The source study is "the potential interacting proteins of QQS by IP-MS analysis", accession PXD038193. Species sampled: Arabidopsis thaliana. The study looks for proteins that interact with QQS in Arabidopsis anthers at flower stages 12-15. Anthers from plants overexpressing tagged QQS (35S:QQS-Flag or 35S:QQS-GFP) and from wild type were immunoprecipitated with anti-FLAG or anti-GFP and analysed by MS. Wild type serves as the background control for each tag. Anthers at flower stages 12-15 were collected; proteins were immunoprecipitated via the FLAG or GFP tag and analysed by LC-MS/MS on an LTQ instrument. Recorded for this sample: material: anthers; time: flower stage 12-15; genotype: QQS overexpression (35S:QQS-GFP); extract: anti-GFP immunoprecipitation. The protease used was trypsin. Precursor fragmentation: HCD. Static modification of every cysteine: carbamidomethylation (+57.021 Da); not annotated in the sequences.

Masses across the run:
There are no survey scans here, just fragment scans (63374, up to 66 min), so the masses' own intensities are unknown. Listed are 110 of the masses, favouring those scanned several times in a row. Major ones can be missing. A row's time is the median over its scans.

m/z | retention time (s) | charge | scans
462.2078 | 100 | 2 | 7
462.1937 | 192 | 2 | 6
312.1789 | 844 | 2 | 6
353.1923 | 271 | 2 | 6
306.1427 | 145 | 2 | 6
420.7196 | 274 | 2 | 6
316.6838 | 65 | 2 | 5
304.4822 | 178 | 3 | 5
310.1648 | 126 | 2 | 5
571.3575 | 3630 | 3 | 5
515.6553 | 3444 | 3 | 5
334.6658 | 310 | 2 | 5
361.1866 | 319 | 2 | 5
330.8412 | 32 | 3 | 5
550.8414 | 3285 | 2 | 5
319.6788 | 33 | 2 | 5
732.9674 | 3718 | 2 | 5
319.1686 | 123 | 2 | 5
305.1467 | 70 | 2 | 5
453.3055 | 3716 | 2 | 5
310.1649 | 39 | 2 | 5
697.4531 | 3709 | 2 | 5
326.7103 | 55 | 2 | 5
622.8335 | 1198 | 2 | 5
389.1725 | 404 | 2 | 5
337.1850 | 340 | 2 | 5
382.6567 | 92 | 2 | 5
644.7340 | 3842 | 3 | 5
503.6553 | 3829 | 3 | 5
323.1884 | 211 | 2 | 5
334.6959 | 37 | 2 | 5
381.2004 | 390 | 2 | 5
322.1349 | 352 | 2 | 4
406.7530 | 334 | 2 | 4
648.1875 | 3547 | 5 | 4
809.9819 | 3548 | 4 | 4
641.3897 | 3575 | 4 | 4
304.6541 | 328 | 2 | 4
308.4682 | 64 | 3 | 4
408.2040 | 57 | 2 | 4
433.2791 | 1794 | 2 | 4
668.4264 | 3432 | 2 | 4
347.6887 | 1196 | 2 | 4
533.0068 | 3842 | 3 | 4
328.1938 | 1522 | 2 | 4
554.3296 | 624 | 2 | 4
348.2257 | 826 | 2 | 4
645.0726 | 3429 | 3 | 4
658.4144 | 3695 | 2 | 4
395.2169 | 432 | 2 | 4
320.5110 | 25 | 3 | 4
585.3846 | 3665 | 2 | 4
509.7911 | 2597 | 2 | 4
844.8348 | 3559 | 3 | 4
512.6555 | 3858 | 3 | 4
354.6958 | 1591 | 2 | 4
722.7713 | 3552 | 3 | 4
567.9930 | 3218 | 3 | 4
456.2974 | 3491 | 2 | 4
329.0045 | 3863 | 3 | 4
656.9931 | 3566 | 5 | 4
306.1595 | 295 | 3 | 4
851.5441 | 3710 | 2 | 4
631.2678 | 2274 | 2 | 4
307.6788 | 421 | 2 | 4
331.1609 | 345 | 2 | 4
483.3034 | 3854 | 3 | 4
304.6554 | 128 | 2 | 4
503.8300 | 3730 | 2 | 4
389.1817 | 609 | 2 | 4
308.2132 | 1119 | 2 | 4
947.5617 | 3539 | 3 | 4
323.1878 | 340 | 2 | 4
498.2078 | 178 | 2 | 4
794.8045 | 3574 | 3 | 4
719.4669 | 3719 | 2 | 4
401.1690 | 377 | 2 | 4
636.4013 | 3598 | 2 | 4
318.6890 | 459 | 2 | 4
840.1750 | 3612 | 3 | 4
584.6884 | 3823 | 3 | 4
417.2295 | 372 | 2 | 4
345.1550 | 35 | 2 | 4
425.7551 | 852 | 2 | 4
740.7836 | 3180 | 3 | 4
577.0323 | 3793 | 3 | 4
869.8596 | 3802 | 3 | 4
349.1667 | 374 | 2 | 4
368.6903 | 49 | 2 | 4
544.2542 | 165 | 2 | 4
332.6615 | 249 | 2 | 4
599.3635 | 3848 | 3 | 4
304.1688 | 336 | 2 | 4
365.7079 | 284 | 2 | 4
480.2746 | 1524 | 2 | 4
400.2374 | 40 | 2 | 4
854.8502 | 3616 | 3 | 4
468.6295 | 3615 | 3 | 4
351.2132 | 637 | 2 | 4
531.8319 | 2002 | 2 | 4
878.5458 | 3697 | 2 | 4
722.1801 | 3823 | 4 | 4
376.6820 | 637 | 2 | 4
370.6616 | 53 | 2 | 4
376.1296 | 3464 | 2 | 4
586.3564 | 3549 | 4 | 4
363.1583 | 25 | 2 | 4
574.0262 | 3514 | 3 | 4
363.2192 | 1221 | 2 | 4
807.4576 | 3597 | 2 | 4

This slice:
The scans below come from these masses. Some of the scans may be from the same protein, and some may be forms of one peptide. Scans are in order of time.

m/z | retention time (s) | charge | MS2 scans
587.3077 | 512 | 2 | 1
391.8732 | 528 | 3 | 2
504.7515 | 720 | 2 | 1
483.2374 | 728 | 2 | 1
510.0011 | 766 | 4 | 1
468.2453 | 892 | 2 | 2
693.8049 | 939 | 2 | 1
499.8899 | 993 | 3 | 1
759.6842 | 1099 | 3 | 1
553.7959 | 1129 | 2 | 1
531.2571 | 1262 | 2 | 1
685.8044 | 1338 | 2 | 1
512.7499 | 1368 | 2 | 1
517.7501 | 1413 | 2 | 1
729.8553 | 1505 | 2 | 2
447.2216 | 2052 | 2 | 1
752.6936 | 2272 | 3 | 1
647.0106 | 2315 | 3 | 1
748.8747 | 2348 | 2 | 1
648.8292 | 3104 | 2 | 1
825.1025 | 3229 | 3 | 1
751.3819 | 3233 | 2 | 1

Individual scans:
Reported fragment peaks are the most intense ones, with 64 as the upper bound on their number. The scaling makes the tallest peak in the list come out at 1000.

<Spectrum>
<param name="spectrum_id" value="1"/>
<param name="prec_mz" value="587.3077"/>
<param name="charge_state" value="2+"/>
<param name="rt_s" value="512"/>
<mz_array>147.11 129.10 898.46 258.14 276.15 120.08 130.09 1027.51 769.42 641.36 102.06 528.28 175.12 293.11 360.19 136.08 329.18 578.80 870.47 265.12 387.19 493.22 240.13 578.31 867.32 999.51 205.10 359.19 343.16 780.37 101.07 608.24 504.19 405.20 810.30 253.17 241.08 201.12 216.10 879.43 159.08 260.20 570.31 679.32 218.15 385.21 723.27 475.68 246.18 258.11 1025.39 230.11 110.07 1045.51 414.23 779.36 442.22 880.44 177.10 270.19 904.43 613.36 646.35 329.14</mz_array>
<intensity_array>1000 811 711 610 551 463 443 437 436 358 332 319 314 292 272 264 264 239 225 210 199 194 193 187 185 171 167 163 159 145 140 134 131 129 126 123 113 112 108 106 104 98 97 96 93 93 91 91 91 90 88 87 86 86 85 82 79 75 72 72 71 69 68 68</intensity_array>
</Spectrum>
Top candidate: IREEIQEEK (confidence 99%)
From: Mediator of RNA polymerase II transcription subunit-like protein, putative (DUF1216) (At3g28980, Q9MBG7)
Assigned peaks:
* 101.07 = immonium Q
* 102.06 = immonium E
* 129.10 = y(1)-18
* 130.09 = y(1)-17
* 147.11 = y(1)
* 230.11 = internal QE-28
* 253.17 = b(2)-17
* 258.11 = internal QE
* 258.14 = y(2)-18
* 270.19 = b(2)
* 276.15 = y(2)
* 385.21 = b(6)^2
* 387.19 = y(3)-18
* 405.20 = y(3)
* 528.28 = b(4)
* 578.31 = precursor-18^2
* 578.80 = precursor-17^2
* 613.36 = a(5)
* 641.36 = b(5)
* 646.35 = y(5)
* 769.42 = b(6)
* 870.47 = a(7)
* 880.44 = b(7)-18
* 898.46 = b(7)
* 904.43 = y(7)
* 999.51 = a(8)
* 1027.51 = b(8)

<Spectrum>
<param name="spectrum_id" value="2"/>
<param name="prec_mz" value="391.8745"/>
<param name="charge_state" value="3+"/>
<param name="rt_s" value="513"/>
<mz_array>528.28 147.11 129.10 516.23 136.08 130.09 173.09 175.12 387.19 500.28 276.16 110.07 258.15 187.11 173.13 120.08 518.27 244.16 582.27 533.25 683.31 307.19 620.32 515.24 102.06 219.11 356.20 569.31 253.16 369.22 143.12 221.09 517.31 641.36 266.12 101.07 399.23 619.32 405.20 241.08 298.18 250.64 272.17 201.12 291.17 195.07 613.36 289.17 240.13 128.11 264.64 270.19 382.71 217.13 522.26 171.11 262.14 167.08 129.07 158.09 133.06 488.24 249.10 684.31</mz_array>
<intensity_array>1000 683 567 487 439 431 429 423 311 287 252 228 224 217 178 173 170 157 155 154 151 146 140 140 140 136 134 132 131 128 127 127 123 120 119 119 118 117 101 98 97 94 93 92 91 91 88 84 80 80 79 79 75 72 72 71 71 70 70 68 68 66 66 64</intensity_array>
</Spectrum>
The same neutral mass as scan 1, at another charge and at about the same time. Recurring here: scan 1's b(2), b(4), b(5), y(1), y(2) and y(3).
Top candidate: IREEIQEEK (confidence 99%)
From: Mediator of RNA polymerase II transcription subunit-like protein, putative (DUF1216) (At3g28980, Q9MBG7)
Assigned peaks:
* 101.07 = immonium Q
* 102.06 = immonium E
* 129.10 = y(1)-18
* 130.09 = y(1)-17
* 147.11 = y(1)
* 253.16 = b(2)-17
* 258.15 = y(2)-18
* 264.64 = b(4)^2
* 270.19 = b(2)
* 276.16 = y(2)
* 387.19 = y(3)-18
* 399.23 = b(3)
* 405.20 = y(3)
* 500.28 = a(4)
* 515.24 = y(4)-18
* 516.23 = y(4)-17
* 522.26 = y(8)-17^2
* 528.28 = b(4)
* 533.25 = y(4)
* 613.36 = a(5)
* 641.36 = b(5)

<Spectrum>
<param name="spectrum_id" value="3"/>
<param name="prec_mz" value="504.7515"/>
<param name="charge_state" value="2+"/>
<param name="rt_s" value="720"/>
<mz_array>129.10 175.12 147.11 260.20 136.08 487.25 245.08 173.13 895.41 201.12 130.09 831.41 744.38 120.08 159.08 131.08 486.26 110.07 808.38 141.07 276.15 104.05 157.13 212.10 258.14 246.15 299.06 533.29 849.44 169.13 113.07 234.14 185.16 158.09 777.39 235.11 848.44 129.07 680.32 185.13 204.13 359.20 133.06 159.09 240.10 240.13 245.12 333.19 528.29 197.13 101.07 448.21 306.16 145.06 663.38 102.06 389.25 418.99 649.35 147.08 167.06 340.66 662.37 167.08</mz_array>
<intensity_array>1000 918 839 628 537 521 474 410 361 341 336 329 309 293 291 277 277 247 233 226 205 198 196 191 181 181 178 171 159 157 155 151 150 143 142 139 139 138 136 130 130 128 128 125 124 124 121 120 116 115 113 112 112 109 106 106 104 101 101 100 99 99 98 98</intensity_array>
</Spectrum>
Top candidate: ISGAM[Oxidation]QVMR (confidence 99%)
From: Mediator of RNA polymerase II transcription subunit-like protein, putative (DUF1216) (At3g28980, Q9MBG7)
Assigned peaks:
* 101.07 = immonium Q
* 104.05 = immonium M
* 158.09 = y(1)-17
* 173.13 = a(2)
* 175.12 = y(1)
* 201.12 = b(2)
* 240.13 = b(3)-18
* 258.14 = b(3)
* 306.16 = y(2)
* 340.66 = y(5)^2
* 448.21 = y(8)^2
* 533.29 = y(4)
* 680.32 = y(5)
* 744.38 = y(7)-64
* 808.38 = y(7)
* 831.41 = y(8)-64
* 895.41 = y(8)

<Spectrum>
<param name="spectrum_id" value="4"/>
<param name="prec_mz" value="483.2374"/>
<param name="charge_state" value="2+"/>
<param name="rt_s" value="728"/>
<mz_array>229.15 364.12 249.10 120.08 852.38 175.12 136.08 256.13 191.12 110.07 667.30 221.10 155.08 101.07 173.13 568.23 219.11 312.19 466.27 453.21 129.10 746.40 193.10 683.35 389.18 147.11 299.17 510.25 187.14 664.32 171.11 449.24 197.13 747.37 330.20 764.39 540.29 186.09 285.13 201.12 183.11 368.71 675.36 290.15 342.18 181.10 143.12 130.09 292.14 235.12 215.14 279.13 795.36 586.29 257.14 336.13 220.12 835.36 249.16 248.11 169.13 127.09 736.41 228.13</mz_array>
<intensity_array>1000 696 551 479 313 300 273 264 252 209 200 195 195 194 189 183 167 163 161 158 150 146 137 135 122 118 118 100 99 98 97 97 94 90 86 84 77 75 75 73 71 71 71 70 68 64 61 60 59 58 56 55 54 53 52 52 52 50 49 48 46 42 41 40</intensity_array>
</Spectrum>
Top candidate: IGQVDYDR (confidence 99%)
From: Mediator of RNA polymerase II transcription subunit-like protein, putative (DUF1216) (At3g28980, Q9MBG7)
Assigned peaks:
* 101.07 = immonium Q
* 136.08 = immonium Y
* 143.12 = a(2)
* 171.11 = b(2)
* 175.12 = y(1)
* 290.15 = y(2)
* 299.17 = b(3)
* 389.18 = y(6)-18^2
* 453.21 = y(3)
* 568.23 = y(4)
* 667.30 = y(5)
* 795.36 = y(6)
* 835.36 = y(7)-17
* 852.38 = y(7)

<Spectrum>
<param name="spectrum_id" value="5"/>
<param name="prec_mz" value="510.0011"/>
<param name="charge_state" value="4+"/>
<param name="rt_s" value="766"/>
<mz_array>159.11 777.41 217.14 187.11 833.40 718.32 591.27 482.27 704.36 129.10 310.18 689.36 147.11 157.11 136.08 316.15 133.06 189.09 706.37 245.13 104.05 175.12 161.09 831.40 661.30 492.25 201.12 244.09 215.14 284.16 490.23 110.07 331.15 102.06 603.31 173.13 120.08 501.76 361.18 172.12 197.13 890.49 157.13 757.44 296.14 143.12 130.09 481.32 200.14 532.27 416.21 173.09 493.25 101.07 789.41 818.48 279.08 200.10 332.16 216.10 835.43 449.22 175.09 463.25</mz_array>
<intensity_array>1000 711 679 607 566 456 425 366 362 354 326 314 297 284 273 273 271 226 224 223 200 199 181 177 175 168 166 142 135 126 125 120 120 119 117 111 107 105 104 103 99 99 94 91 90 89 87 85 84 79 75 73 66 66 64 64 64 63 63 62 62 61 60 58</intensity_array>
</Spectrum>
Top candidate: KKEENEETMTLTAEQQK (confidence 90%)
From: Mediator of RNA polymerase II transcription subunit-like protein, putative (DUF1216) (At3g28980, Q9MBG7)
Assigned peaks:
* 101.07 = immonium Q
* 102.06 = immonium E
* 104.05 = immonium M
* 129.10 = b(2)^2
* 130.09 = y(1)-17
* 147.11 = y(1)
* 532.27 = y(4)
* 603.31 = y(5)
* 704.36 = y(6)

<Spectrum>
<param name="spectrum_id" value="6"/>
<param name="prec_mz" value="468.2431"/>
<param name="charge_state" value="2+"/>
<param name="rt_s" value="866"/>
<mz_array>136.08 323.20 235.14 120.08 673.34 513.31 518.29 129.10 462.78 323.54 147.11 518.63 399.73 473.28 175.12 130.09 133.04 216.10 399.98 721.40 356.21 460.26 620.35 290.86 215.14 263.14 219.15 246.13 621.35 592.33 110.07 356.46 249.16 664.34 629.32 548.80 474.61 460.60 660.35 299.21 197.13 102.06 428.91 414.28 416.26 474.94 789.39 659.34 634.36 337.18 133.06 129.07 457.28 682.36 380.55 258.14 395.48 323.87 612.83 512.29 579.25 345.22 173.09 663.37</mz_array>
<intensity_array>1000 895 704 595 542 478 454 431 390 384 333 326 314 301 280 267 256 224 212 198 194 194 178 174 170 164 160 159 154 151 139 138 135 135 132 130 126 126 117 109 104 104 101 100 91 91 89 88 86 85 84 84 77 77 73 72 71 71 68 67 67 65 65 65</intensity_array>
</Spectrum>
Top candidate: YVCPIQR (confidence 95%)
From: a variant or close relative of Mediator of RNA polymerase II transcription subunit-like protein, putative (DUF1216) (At3g28980, Q9MBG7)
Assigned peaks:
* 133.04 = immonium C(cam)
* 136.08 = immonium Y
* 175.12 = y(1)
* 235.14 = a(2)
* 263.14 = b(2)
* 337.18 = y(5)^2
* 416.26 = y(3)
* 513.31 = y(4)
* 673.34 = y(5)

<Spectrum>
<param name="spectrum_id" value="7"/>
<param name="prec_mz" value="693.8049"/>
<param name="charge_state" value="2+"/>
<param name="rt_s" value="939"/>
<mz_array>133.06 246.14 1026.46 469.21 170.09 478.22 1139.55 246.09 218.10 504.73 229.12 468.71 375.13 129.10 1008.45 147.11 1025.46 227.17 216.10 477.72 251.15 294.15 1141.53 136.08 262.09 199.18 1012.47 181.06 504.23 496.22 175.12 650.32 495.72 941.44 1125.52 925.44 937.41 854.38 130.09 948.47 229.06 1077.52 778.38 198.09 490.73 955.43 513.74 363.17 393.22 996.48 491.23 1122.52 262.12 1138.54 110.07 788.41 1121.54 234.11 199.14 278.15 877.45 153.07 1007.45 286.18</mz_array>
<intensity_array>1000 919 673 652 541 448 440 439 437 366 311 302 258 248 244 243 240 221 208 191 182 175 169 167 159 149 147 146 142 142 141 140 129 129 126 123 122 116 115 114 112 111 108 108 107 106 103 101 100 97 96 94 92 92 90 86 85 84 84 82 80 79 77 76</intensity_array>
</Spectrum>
Top candidate: NMEAYQEQVM[Oxidation]K (confidence 99%)
From: Mediator of RNA polymerase II transcription subunit-like protein, putative (DUF1216) (At3g28980, Q9MBG7)
Assigned peaks:
* 129.10 = y(1)-18
* 130.09 = y(1)-17
* 136.08 = immonium Y
* 147.11 = y(1)
* 218.10 = a(2)
* 229.06 = b(2)-17
* 246.09 = b(2)
* 294.15 = y(2)
* 363.17 = internal AYQ
* 375.13 = b(3)
* 393.22 = y(3)
* 650.32 = y(5)
* 778.38 = y(6)
* 941.44 = y(7)
* 948.47 = y(8)-64
* 1012.47 = y(8)
* 1077.52 = y(9)-64
* 1141.53 = y(9)

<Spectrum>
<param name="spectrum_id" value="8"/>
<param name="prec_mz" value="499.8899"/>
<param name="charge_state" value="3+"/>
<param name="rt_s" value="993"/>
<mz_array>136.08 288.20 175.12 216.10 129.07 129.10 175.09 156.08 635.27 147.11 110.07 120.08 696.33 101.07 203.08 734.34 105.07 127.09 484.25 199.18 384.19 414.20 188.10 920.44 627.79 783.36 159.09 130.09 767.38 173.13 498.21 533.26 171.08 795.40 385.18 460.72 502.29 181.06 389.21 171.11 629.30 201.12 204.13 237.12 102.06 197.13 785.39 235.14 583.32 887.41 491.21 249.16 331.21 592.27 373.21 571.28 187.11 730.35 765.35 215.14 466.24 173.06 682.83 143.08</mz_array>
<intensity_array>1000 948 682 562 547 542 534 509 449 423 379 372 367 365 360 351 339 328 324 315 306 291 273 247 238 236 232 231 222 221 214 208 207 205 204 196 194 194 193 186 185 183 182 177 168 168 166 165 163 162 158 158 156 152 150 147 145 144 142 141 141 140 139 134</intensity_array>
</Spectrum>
Top candidate: AGDGGGYSVVHCYR (confidence 99%)
From: Protein ENDOPLASMIC RETICULUM-ARRESTED PEN3 (EAP3, Q9S7R7)
Assigned peaks:
* 101.07 = a(2)
* 110.07 = immonium H
* 129.07 = b(2)
* 136.08 = immonium Y
* 175.12 = y(1)
* 216.10 = a(3)
* 460.72 = y(7)^2
* 498.21 = y(3)
* 627.79 = y(11)^2
* 635.27 = y(4)
* 734.34 = y(5)
* 920.44 = y(7)

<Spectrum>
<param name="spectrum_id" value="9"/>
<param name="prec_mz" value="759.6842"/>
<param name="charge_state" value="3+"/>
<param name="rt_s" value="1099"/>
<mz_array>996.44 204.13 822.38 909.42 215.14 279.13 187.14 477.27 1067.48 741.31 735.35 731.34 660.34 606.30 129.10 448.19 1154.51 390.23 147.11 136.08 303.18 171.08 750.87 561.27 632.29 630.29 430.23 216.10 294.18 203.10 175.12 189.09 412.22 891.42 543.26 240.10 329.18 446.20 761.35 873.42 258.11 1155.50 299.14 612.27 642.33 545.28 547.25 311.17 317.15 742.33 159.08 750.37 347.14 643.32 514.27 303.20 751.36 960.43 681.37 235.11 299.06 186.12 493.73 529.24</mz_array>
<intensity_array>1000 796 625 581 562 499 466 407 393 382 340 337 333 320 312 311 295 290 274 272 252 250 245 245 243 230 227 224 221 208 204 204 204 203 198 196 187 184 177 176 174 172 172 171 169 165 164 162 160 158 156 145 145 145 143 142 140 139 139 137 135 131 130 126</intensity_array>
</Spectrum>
Top candidate: ITNTMVSSTSTSASSSEESSVGK (confidence 99%)
From: Mediator of RNA polymerase II transcription subunit-like protein, putative (DUF1216) (At3g28980, Q9MBG7)
Assigned peaks:
* 129.10 = y(1)-18
* 147.11 = y(1)
* 159.08 = internal SA
* 171.08 = internal ST-18
* 186.12 = y(2)-18
* 187.14 = a(2)
* 189.09 = internal ST
* 204.13 = y(2)
* 215.14 = b(2)
* 216.10 = internal TN
* 299.14 = internal TNT-18
* 303.20 = y(3)
* 311.17 = b(3)-18
* 317.15 = internal TNT
* 329.18 = b(3)
* 347.14 = internal NTM
* 390.23 = y(4)
* 412.22 = b(4)-18
* 430.23 = b(4)
* 448.19 = internal TNTM
* 477.27 = y(5)
* 543.26 = b(5)-18
* 561.27 = b(5)
* 606.30 = y(6)
* 642.33 = b(6)-18
* 643.32 = b(6)-17
* 660.34 = b(6)
* 735.35 = y(7)
* 822.38 = y(8)
* 909.42 = y(9)
* 996.44 = y(10)
* 1067.48 = y(11)
* 1154.51 = y(12)

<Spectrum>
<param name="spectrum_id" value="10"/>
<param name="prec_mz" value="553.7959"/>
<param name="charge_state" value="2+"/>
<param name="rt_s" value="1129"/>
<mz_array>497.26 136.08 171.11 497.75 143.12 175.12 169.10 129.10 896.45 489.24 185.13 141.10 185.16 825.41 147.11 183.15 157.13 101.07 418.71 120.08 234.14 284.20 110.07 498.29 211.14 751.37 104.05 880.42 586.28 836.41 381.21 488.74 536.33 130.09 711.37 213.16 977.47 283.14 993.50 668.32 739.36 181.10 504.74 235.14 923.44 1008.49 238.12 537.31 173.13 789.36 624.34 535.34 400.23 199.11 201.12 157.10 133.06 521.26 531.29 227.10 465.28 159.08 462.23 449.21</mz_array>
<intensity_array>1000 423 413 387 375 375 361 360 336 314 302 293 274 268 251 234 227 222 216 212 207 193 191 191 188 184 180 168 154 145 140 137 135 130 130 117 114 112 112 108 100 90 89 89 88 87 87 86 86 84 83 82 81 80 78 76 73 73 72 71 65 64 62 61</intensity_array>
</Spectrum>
Top candidate: LPANSSGVFSK (confidence 99%)
From: Protein ENDOPLASMIC RETICULUM-ARRESTED PEN3 (EAP3, Q9S7R7)
Assigned peaks:
* 120.08 = immonium F
* 129.10 = y(1)-18
* 130.09 = y(1)-17
* 147.11 = y(1)
* 183.15 = a(2)
* 211.14 = b(2)
* 234.14 = y(2)
* 283.14 = internal PAN
* 381.21 = y(3)
* 488.74 = y(10)-17^2
* 624.34 = y(6)
* 711.37 = y(7)
* 825.41 = y(8)
* 896.45 = y(9)
* 993.50 = y(10)
Another precursor seems to contribute: LASPAFSEASK/2 at m/z 554.29, with b(2) 185.13, y(5) 521.26, y(6) 668.32, y(7) 739.36, y(8) 836.41, y(9) 923.44

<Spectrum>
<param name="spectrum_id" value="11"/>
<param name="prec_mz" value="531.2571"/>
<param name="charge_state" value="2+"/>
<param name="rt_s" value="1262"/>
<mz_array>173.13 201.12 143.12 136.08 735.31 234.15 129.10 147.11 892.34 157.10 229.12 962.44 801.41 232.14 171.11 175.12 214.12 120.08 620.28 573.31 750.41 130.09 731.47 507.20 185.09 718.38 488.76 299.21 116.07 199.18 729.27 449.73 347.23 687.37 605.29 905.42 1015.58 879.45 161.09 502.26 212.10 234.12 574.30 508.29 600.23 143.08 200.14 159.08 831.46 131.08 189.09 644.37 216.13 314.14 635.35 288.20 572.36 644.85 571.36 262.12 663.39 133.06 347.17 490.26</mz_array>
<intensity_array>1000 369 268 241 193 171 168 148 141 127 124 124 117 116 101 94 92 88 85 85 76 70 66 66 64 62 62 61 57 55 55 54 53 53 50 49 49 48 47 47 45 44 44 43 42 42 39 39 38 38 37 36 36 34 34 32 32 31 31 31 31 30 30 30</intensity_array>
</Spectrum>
Top candidate: VGGIDLCDGR (confidence 98%)
From: Phospholipase D alpha 1 (PLDALPHA1, Q38882) (or a close relative)
Assigned peaks:
* 129.10 = a(2)
* 157.10 = b(2)
* 175.12 = y(1)
* 214.12 = b(3)
* 232.14 = y(2)
* 347.17 = y(3)
* 507.20 = y(4)
* 620.28 = y(5)
* 735.31 = y(6)
* 905.42 = y(8)
* 962.44 = y(9)

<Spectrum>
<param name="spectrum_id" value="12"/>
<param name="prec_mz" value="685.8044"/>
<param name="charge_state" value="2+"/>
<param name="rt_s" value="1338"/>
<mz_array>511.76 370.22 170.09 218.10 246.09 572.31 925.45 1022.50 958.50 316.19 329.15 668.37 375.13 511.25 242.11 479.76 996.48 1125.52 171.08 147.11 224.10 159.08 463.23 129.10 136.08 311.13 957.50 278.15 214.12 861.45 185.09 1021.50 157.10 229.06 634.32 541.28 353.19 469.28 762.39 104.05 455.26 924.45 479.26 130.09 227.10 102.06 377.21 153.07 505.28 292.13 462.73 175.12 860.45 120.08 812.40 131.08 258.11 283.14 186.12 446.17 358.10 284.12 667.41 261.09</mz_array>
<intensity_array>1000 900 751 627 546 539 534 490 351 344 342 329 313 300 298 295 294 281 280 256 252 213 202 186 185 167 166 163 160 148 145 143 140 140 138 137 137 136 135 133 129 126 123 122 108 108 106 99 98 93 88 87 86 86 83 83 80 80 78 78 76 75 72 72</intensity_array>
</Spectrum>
Against scan 7, the neutral mass is about 16.00 Da lighter. Shared peaks include that scan's b(2), b(3) and y(1). Shifted by that mass: scan 7's y(2) to 278.15, y(5) to 634.32, y(6) to 762.39, y(7) to 925.45, y(8) to 996.48.
Top candidate: NMEAYQEQVMK (confidence 99%)
From: Mediator of RNA polymerase II transcription subunit-like protein, putative (DUF1216) (At3g28980, Q9MBG7)
Assigned peaks:
* 102.06 = immonium E
* 104.05 = immonium M
* 129.10 = y(1)-18
* 130.09 = y(1)-17
* 136.08 = immonium Y
* 147.11 = y(1)
* 218.10 = a(2)
* 229.06 = b(2)-17
* 246.09 = b(2)
* 278.15 = y(2)
* 358.10 = b(3)-17
* 375.13 = b(3)
* 446.17 = b(4)
* 463.23 = y(7)^2
* 505.28 = y(4)
* 634.32 = y(5)
* 762.39 = y(6)
* 925.45 = y(7)
* 996.48 = y(8)
* 1125.52 = y(9)

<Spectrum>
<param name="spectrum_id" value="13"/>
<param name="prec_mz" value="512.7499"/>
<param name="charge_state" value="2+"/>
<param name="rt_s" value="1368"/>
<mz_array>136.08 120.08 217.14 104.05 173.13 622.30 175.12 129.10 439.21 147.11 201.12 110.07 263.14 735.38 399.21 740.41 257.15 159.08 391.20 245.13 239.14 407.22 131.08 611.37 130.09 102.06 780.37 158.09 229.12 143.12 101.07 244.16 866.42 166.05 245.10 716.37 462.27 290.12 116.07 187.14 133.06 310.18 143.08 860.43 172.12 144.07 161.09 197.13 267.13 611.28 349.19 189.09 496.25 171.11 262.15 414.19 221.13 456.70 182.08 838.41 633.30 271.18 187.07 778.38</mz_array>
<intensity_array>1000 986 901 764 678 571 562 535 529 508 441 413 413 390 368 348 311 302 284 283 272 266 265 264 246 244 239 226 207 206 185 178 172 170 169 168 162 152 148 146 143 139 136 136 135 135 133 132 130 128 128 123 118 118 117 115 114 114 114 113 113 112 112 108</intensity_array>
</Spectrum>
Top candidate: SAMLCLSSR (confidence 99%)
From: Spliceosome-associated protein 130 A (SAP130A, P0DKL4)
Assigned peaks:
* 104.05 = immonium M
* 131.08 = a(2)
* 158.09 = y(1)-17
* 159.08 = b(2)
* 175.12 = y(1)
* 262.15 = y(2)
* 290.12 = b(3)
* 349.19 = y(3)
* 462.27 = y(4)
* 622.30 = y(5)
* 735.38 = y(6)
* 866.42 = y(7)

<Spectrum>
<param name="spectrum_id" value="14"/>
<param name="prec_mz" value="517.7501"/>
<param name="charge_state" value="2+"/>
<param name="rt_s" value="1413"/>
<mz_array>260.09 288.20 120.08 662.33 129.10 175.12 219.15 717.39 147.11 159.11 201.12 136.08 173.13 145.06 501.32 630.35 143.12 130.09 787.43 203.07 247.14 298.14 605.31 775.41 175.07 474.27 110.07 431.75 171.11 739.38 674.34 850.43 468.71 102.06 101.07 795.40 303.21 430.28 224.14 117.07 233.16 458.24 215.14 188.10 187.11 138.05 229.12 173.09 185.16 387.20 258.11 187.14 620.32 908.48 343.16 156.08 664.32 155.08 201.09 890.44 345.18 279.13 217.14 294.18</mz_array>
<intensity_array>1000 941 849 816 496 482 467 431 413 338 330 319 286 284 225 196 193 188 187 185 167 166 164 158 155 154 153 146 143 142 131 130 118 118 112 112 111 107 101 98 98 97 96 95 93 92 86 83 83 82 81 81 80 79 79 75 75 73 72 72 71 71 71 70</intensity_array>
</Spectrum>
Top candidate: SGDLGMADIR (confidence 99%)
From: Protein ENDOPLASMIC RETICULUM-ARRESTED PEN3 (EAP3, Q9S7R7)
Assigned peaks:
* 117.07 = a(2)
* 145.06 = b(2)
* 175.12 = y(1)
* 260.09 = b(3)
* 288.20 = y(2)
* 343.16 = internal GDLG
* 474.27 = y(4)
* 605.31 = y(5)
* 662.33 = y(6)
* 775.41 = y(7)
* 890.44 = y(8)

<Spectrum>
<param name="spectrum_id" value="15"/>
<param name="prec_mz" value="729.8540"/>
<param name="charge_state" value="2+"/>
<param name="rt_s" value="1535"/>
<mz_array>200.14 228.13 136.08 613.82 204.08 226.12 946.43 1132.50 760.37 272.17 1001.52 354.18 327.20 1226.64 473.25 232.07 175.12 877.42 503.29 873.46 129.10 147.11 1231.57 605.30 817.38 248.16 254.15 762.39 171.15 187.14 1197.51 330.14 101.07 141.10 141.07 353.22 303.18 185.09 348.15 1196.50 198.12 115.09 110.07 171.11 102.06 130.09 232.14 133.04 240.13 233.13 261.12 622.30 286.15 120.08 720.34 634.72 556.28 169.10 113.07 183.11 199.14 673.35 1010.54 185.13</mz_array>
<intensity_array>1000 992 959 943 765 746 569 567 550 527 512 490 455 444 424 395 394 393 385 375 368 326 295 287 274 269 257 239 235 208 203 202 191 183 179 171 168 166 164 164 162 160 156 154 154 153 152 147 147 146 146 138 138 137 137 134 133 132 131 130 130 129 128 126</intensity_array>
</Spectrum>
Top candidate: NIVWETNEPGSGR (confidence 99%)
From: Protein ENDOPLASMIC RETICULUM-ARRESTED PEN3 (EAP3, Q9S7R7)
Assigned peaks:
* 102.06 = immonium E
* 175.12 = y(1)
* 200.14 = a(2)
* 228.13 = b(2)
* 232.14 = y(2)
* 327.20 = b(3)
* 473.25 = y(5)
* 817.38 = y(8)
* 1132.50 = y(10)
* 1231.57 = y(11)

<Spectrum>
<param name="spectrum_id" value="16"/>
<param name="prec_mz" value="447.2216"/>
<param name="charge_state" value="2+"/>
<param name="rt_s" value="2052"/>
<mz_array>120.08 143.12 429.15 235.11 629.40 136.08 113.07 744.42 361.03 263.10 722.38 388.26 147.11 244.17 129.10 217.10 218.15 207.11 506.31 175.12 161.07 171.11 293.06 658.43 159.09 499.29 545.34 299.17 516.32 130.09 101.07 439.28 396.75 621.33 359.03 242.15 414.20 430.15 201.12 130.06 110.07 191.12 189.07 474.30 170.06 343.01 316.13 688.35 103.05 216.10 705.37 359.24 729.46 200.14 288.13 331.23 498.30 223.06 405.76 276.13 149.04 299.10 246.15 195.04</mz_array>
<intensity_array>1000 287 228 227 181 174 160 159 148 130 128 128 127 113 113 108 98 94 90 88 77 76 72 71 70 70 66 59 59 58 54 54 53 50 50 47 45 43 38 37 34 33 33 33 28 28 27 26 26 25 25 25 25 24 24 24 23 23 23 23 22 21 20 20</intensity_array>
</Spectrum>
Top candidate: GMQFWPK (confidence 80%)
From: Spliceosome-associated protein 130 A (SAP130A, P0DKL4), if the peptide is right
Assigned peaks:
* 101.07 = immonium Q
* 120.08 = immonium F
* 129.10 = y(1)-18
* 130.09 = y(1)-17
* 147.11 = y(1)
* 159.09 = immonium W
* 161.07 = a(2)
* 189.07 = b(2)
* 244.17 = y(2)
* 688.35 = y(5)-17
* 705.37 = y(5)

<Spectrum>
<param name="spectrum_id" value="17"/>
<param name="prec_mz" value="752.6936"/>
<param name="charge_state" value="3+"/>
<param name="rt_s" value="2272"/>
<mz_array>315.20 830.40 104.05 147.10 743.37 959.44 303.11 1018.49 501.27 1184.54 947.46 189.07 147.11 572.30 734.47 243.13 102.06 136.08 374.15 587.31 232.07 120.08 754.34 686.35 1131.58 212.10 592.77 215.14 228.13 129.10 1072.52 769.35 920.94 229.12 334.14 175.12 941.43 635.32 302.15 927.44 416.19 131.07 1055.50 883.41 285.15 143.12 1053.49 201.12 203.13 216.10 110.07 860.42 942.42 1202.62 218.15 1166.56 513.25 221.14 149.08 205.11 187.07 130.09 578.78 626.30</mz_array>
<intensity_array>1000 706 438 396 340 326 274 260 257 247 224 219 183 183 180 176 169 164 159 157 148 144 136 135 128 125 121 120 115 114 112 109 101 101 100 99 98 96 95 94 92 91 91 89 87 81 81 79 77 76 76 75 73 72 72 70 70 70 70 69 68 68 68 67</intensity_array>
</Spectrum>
Top candidate: GVASEGDITELPGFEFFPDTK (confidence 45%)
From: Phospholipase D alpha 1 (PLDALPHA1, Q38882), if the peptide is right
Assigned peaks:
* 102.06 = immonium E
* 120.08 = immonium F
* 129.10 = a(2)
* 130.09 = y(1)-17
* 147.11 = y(1)
* 228.13 = b(3)
* 302.15 = internal PGF
* 334.14 = internal GFE
* 592.77 = y(10)^2
* 830.40 = b(9)
* 883.41 = y(7)
* 941.43 = b(10)-18
* 959.44 = b(10)
* 1072.52 = b(11)
* 1166.56 = y(10)-18
* 1184.54 = y(10)

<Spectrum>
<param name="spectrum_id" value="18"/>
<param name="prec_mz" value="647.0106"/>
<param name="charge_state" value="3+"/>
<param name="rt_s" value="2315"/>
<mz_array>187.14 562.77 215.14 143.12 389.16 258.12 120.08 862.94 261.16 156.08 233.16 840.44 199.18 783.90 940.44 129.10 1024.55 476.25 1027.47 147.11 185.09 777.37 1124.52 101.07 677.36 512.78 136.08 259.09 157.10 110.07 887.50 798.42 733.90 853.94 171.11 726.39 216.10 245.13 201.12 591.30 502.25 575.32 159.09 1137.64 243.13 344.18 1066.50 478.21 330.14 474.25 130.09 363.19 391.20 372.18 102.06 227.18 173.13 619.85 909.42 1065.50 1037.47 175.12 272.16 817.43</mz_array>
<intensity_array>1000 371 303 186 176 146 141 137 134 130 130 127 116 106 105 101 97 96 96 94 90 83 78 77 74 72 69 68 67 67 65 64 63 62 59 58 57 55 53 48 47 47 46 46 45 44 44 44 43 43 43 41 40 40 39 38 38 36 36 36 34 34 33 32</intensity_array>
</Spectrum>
Top candidate: TLEELDTIHAQIVSQNK (confidence 99%)
From: Mediator of RNA polymerase II transcription subunit-like protein, putative (DUF1216) (At3g28980, Q9MBG7)
Assigned peaks:
* 101.07 = immonium Q
* 102.06 = immonium E
* 110.07 = immonium H
* 129.10 = y(1)-18
* 130.09 = y(1)-17
* 147.11 = y(1)
* 187.14 = a(2)
* 215.14 = b(2)
* 216.10 = internal SQ
* 243.13 = internal LE
* 259.09 = internal EE
* 261.16 = y(2)
* 330.14 = internal SQN
* 344.18 = b(3)
* 372.18 = internal LEE
* 476.25 = y(4)
* 512.78 = y(9)^2
* 575.32 = y(5)
* 619.85 = y(11)^2
* 677.36 = y(12)^2
* 733.90 = y(13)^2
* 798.42 = y(14)^2
* 853.94 = y(15)-18^2
* 862.94 = y(15)^2
* 887.50 = y(8)
* 1024.55 = y(9)
* 1137.64 = y(10)
Another precursor seems to contribute: GIPSYWIDSEK/2 at m/z 647.82, with b(2) 171.11, y(3) 363.19, y(4) 478.21, y(5) 591.30, y(7) 940.44, y(8) 1027.47, y(9) 1124.52

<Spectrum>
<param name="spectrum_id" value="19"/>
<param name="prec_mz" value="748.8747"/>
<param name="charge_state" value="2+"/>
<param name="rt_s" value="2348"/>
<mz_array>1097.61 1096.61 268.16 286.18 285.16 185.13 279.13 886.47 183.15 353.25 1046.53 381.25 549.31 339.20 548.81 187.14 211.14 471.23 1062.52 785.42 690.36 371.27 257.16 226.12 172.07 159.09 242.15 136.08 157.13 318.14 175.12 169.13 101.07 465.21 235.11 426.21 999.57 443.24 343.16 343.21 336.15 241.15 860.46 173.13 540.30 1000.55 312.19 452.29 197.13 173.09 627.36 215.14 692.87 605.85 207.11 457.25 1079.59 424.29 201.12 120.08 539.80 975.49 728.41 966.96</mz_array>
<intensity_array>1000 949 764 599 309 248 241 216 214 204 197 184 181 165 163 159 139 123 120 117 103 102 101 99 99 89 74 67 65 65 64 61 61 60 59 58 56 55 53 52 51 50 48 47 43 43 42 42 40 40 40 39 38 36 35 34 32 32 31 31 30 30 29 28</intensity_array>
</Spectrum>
Top candidate: YATVSDGLPVGFDR (confidence 90%)
From: UDP-glycosyltransferase 86A2 (UGT86A2, Q9ZUV0)
Assigned peaks:
* 120.08 = immonium F
* 136.08 = immonium Y
* 175.12 = y(1)
* 207.11 = a(2)
* 235.11 = b(2)
* 318.14 = b(3)-18
* 336.15 = b(3)
* 690.36 = y(6)
* 785.42 = y(7)-18
* 860.46 = y(8)
* 975.49 = y(9)
* 1062.52 = y(10)

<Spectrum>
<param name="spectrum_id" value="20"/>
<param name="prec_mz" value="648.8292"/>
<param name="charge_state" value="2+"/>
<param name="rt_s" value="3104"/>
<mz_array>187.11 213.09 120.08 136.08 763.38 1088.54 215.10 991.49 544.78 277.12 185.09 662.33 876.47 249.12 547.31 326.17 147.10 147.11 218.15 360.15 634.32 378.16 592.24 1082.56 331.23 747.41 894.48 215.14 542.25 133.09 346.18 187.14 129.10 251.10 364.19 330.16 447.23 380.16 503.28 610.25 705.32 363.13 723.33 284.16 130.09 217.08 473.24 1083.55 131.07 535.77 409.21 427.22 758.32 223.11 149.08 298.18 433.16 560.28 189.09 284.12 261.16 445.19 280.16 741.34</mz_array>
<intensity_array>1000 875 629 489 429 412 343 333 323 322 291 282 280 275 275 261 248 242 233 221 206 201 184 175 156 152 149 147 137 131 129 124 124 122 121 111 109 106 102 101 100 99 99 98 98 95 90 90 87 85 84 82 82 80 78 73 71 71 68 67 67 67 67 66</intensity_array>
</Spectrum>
Top candidate: DVSTFIMNLEK (confidence 99%)
From: Mediator of RNA polymerase II transcription subunit-like protein, putative (DUF1216) (At3g28980, Q9MBG7)
Assigned peaks:
* 120.08 = immonium F
* 129.10 = y(1)-18
* 130.09 = y(1)-17
* 147.11 = y(1)
* 187.11 = a(2)
* 215.10 = b(2)
* 284.12 = b(3)-18
* 503.28 = y(4)
* 634.32 = y(5)
* 747.41 = y(6)
* 876.47 = y(7)-18
* 894.48 = y(7)
* 1082.56 = y(9)
Another precursor seems to contribute: FETLSYLPDLTDSELAK/3 at m/z 648.00, with y(2) 218.15, b(2) 277.12, y(3) 331.23, b(3) 378.16, y(5) 547.31, y(6) 662.33, y(7) 763.38, y(9) 991.49, y(10) 1088.54

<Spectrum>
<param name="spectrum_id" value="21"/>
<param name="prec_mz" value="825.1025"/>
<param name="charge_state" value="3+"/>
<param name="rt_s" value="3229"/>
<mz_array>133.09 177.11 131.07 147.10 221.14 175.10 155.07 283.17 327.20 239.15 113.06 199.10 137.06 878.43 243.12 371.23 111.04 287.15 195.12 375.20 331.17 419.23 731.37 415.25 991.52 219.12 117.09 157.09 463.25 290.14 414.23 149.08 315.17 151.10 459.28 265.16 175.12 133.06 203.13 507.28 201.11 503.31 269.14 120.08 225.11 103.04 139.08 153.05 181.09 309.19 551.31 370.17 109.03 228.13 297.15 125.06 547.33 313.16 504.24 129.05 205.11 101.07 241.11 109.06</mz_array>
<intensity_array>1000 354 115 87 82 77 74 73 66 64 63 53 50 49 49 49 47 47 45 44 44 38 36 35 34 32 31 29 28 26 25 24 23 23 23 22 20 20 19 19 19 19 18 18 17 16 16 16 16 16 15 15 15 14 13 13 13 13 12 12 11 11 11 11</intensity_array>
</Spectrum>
Top candidate: VSQVVTSLADPSANIIFGAVVDDR (confidence 90%)
From: Cell division protein FtsZ homolog 1, chloroplastic (FTSZ1, Q42545)
Assigned peaks:
* 101.07 = immonium Q
* 120.08 = immonium F
* 175.12 = y(1)
* 290.14 = y(2)
* 297.15 = b(3)-18
* 315.17 = b(3)
* 414.23 = b(4)
* 504.24 = y(4)
* 731.37 = y(7)
* 878.43 = y(8)
* 991.52 = y(9)

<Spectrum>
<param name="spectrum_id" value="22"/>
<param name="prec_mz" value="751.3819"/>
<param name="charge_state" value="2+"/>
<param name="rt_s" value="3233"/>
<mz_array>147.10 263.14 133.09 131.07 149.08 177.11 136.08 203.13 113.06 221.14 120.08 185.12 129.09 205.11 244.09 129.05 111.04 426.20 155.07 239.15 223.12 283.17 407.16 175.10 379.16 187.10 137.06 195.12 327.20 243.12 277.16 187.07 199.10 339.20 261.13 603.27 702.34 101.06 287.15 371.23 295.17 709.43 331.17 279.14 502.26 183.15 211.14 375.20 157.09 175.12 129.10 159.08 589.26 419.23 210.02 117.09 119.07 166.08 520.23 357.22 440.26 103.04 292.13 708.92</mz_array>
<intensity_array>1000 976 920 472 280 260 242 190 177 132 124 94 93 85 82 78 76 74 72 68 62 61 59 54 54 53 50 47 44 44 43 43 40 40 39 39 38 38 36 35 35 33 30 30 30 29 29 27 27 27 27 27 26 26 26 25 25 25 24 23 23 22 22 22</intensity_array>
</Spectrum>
Top candidate: DAGYLTVGVVTYPF (confidence 99%)
From: Cell division protein FtsZ homolog 1, chloroplastic (FTSZ1, Q42545)
Assigned peaks:
* 120.08 = immonium F
* 136.08 = immonium Y
* 159.08 = a(2)
* 166.08 = y(1)
* 187.07 = b(2)
* 244.09 = b(3)
* 263.14 = y(2)
* 292.13 = internal AGY
* 371.23 = internal LTVG
* 379.16 = a(4)
* 407.16 = b(4)
* 426.20 = y(3)
* 520.23 = b(5)
* 603.27 = b(6)-18
* 702.34 = b(7)-18

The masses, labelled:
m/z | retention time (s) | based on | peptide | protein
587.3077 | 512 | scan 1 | IREEIQEEK | Mediator of RNA polymerase II transcription subunit-like protein, putative (DUF1216) (Q9MBG7)
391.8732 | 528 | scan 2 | IREEIQEEK | Mediator of RNA polymerase II transcription subunit-like protein, putative (DUF1216) (Q9MBG7)
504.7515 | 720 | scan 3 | ISGAM[Oxidation]QVMR | Mediator of RNA polymerase II transcription subunit-like protein, putative (DUF1216) (Q9MBG7)
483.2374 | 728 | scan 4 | IGQVDYDR | Mediator of RNA polymerase II transcription subunit-like protein, putative (DUF1216) (Q9MBG7)
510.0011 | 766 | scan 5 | KKEENEETMTLTAEQQK | Mediator of RNA polymerase II transcription subunit-like protein, putative (DUF1216) (Q9MBG7)
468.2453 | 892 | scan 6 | YVCPIQR | a variant or close relative of Mediator of RNA polymerase II transcription subunit-like protein, putative (DUF1216) (Q9MBG7)
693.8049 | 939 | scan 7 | NMEAYQEQVM[Oxidation]K | Mediator of RNA polymerase II transcription subunit-like protein, putative (DUF1216) (Q9MBG7)
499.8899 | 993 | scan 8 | AGDGGGYSVVHCYR | EAP3
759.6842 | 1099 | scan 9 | ITNTMVSSTSTSASSSEESSVGK | Mediator of RNA polymerase II transcription subunit-like protein, putative (DUF1216) (Q9MBG7)
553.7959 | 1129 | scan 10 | LPANSSGVFSK | EAP3
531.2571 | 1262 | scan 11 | VGGIDLCDGR | PLDALPHA1 (or a close relative)
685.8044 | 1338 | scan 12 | NMEAYQEQVMK | Mediator of RNA polymerase II transcription subunit-like protein, putative (DUF1216) (Q9MBG7)
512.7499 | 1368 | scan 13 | SAMLCLSSR | SAP130A
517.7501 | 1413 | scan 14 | SGDLGMADIR | EAP3
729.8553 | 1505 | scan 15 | NIVWETNEPGSGR | EAP3
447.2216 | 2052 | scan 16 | GMQFWPK (uncertain) | SAP130A, if the peptide is right
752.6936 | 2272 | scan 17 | GVASEGDITELPGFEFFPDTK (only a guess) | PLDALPHA1, if the peptide is right
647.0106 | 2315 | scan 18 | TLEELDTIHAQIVSQNK | Mediator of RNA polymerase II transcription subunit-like protein, putative (DUF1216) (Q9MBG7)
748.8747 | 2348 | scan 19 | YATVSDGLPVGFDR | UGT86A2
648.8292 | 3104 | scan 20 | DVSTFIMNLEK | Mediator of RNA polymerase II transcription subunit-like protein, putative (DUF1216) (Q9MBG7)
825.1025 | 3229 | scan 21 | VSQVVTSLADPSANIIFGAVVDDR | FTSZ1
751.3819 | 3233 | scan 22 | DAGYLTVGVVTYPF | FTSZ1

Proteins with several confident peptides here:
- Scans 1, 2, 3, 4, 5, 6, 7, 9, 12, 18 and 20: 9 peptides of Mediator of RNA polymerase II transcription subunit-like protein, putative (DUF1216) (At3g28980, Q9MBG7) or of its close relatives.
- Scans 8, 10, 14 and 15: 4 peptides of Protein ENDOPLASMIC RETICULUM-ARRESTED PEN3 (EAP3, Q9S7R7). These scans cover residues 70-80, 301-313, 340-349 and 369-382 of its 460 residues.
- Scans 21 and 22: 2 peptides of Cell division protein FtsZ homolog 1, chloroplastic (FTSZ1, Q42545). These scans cover residues 185-198 and 340-363 of its 433 residues.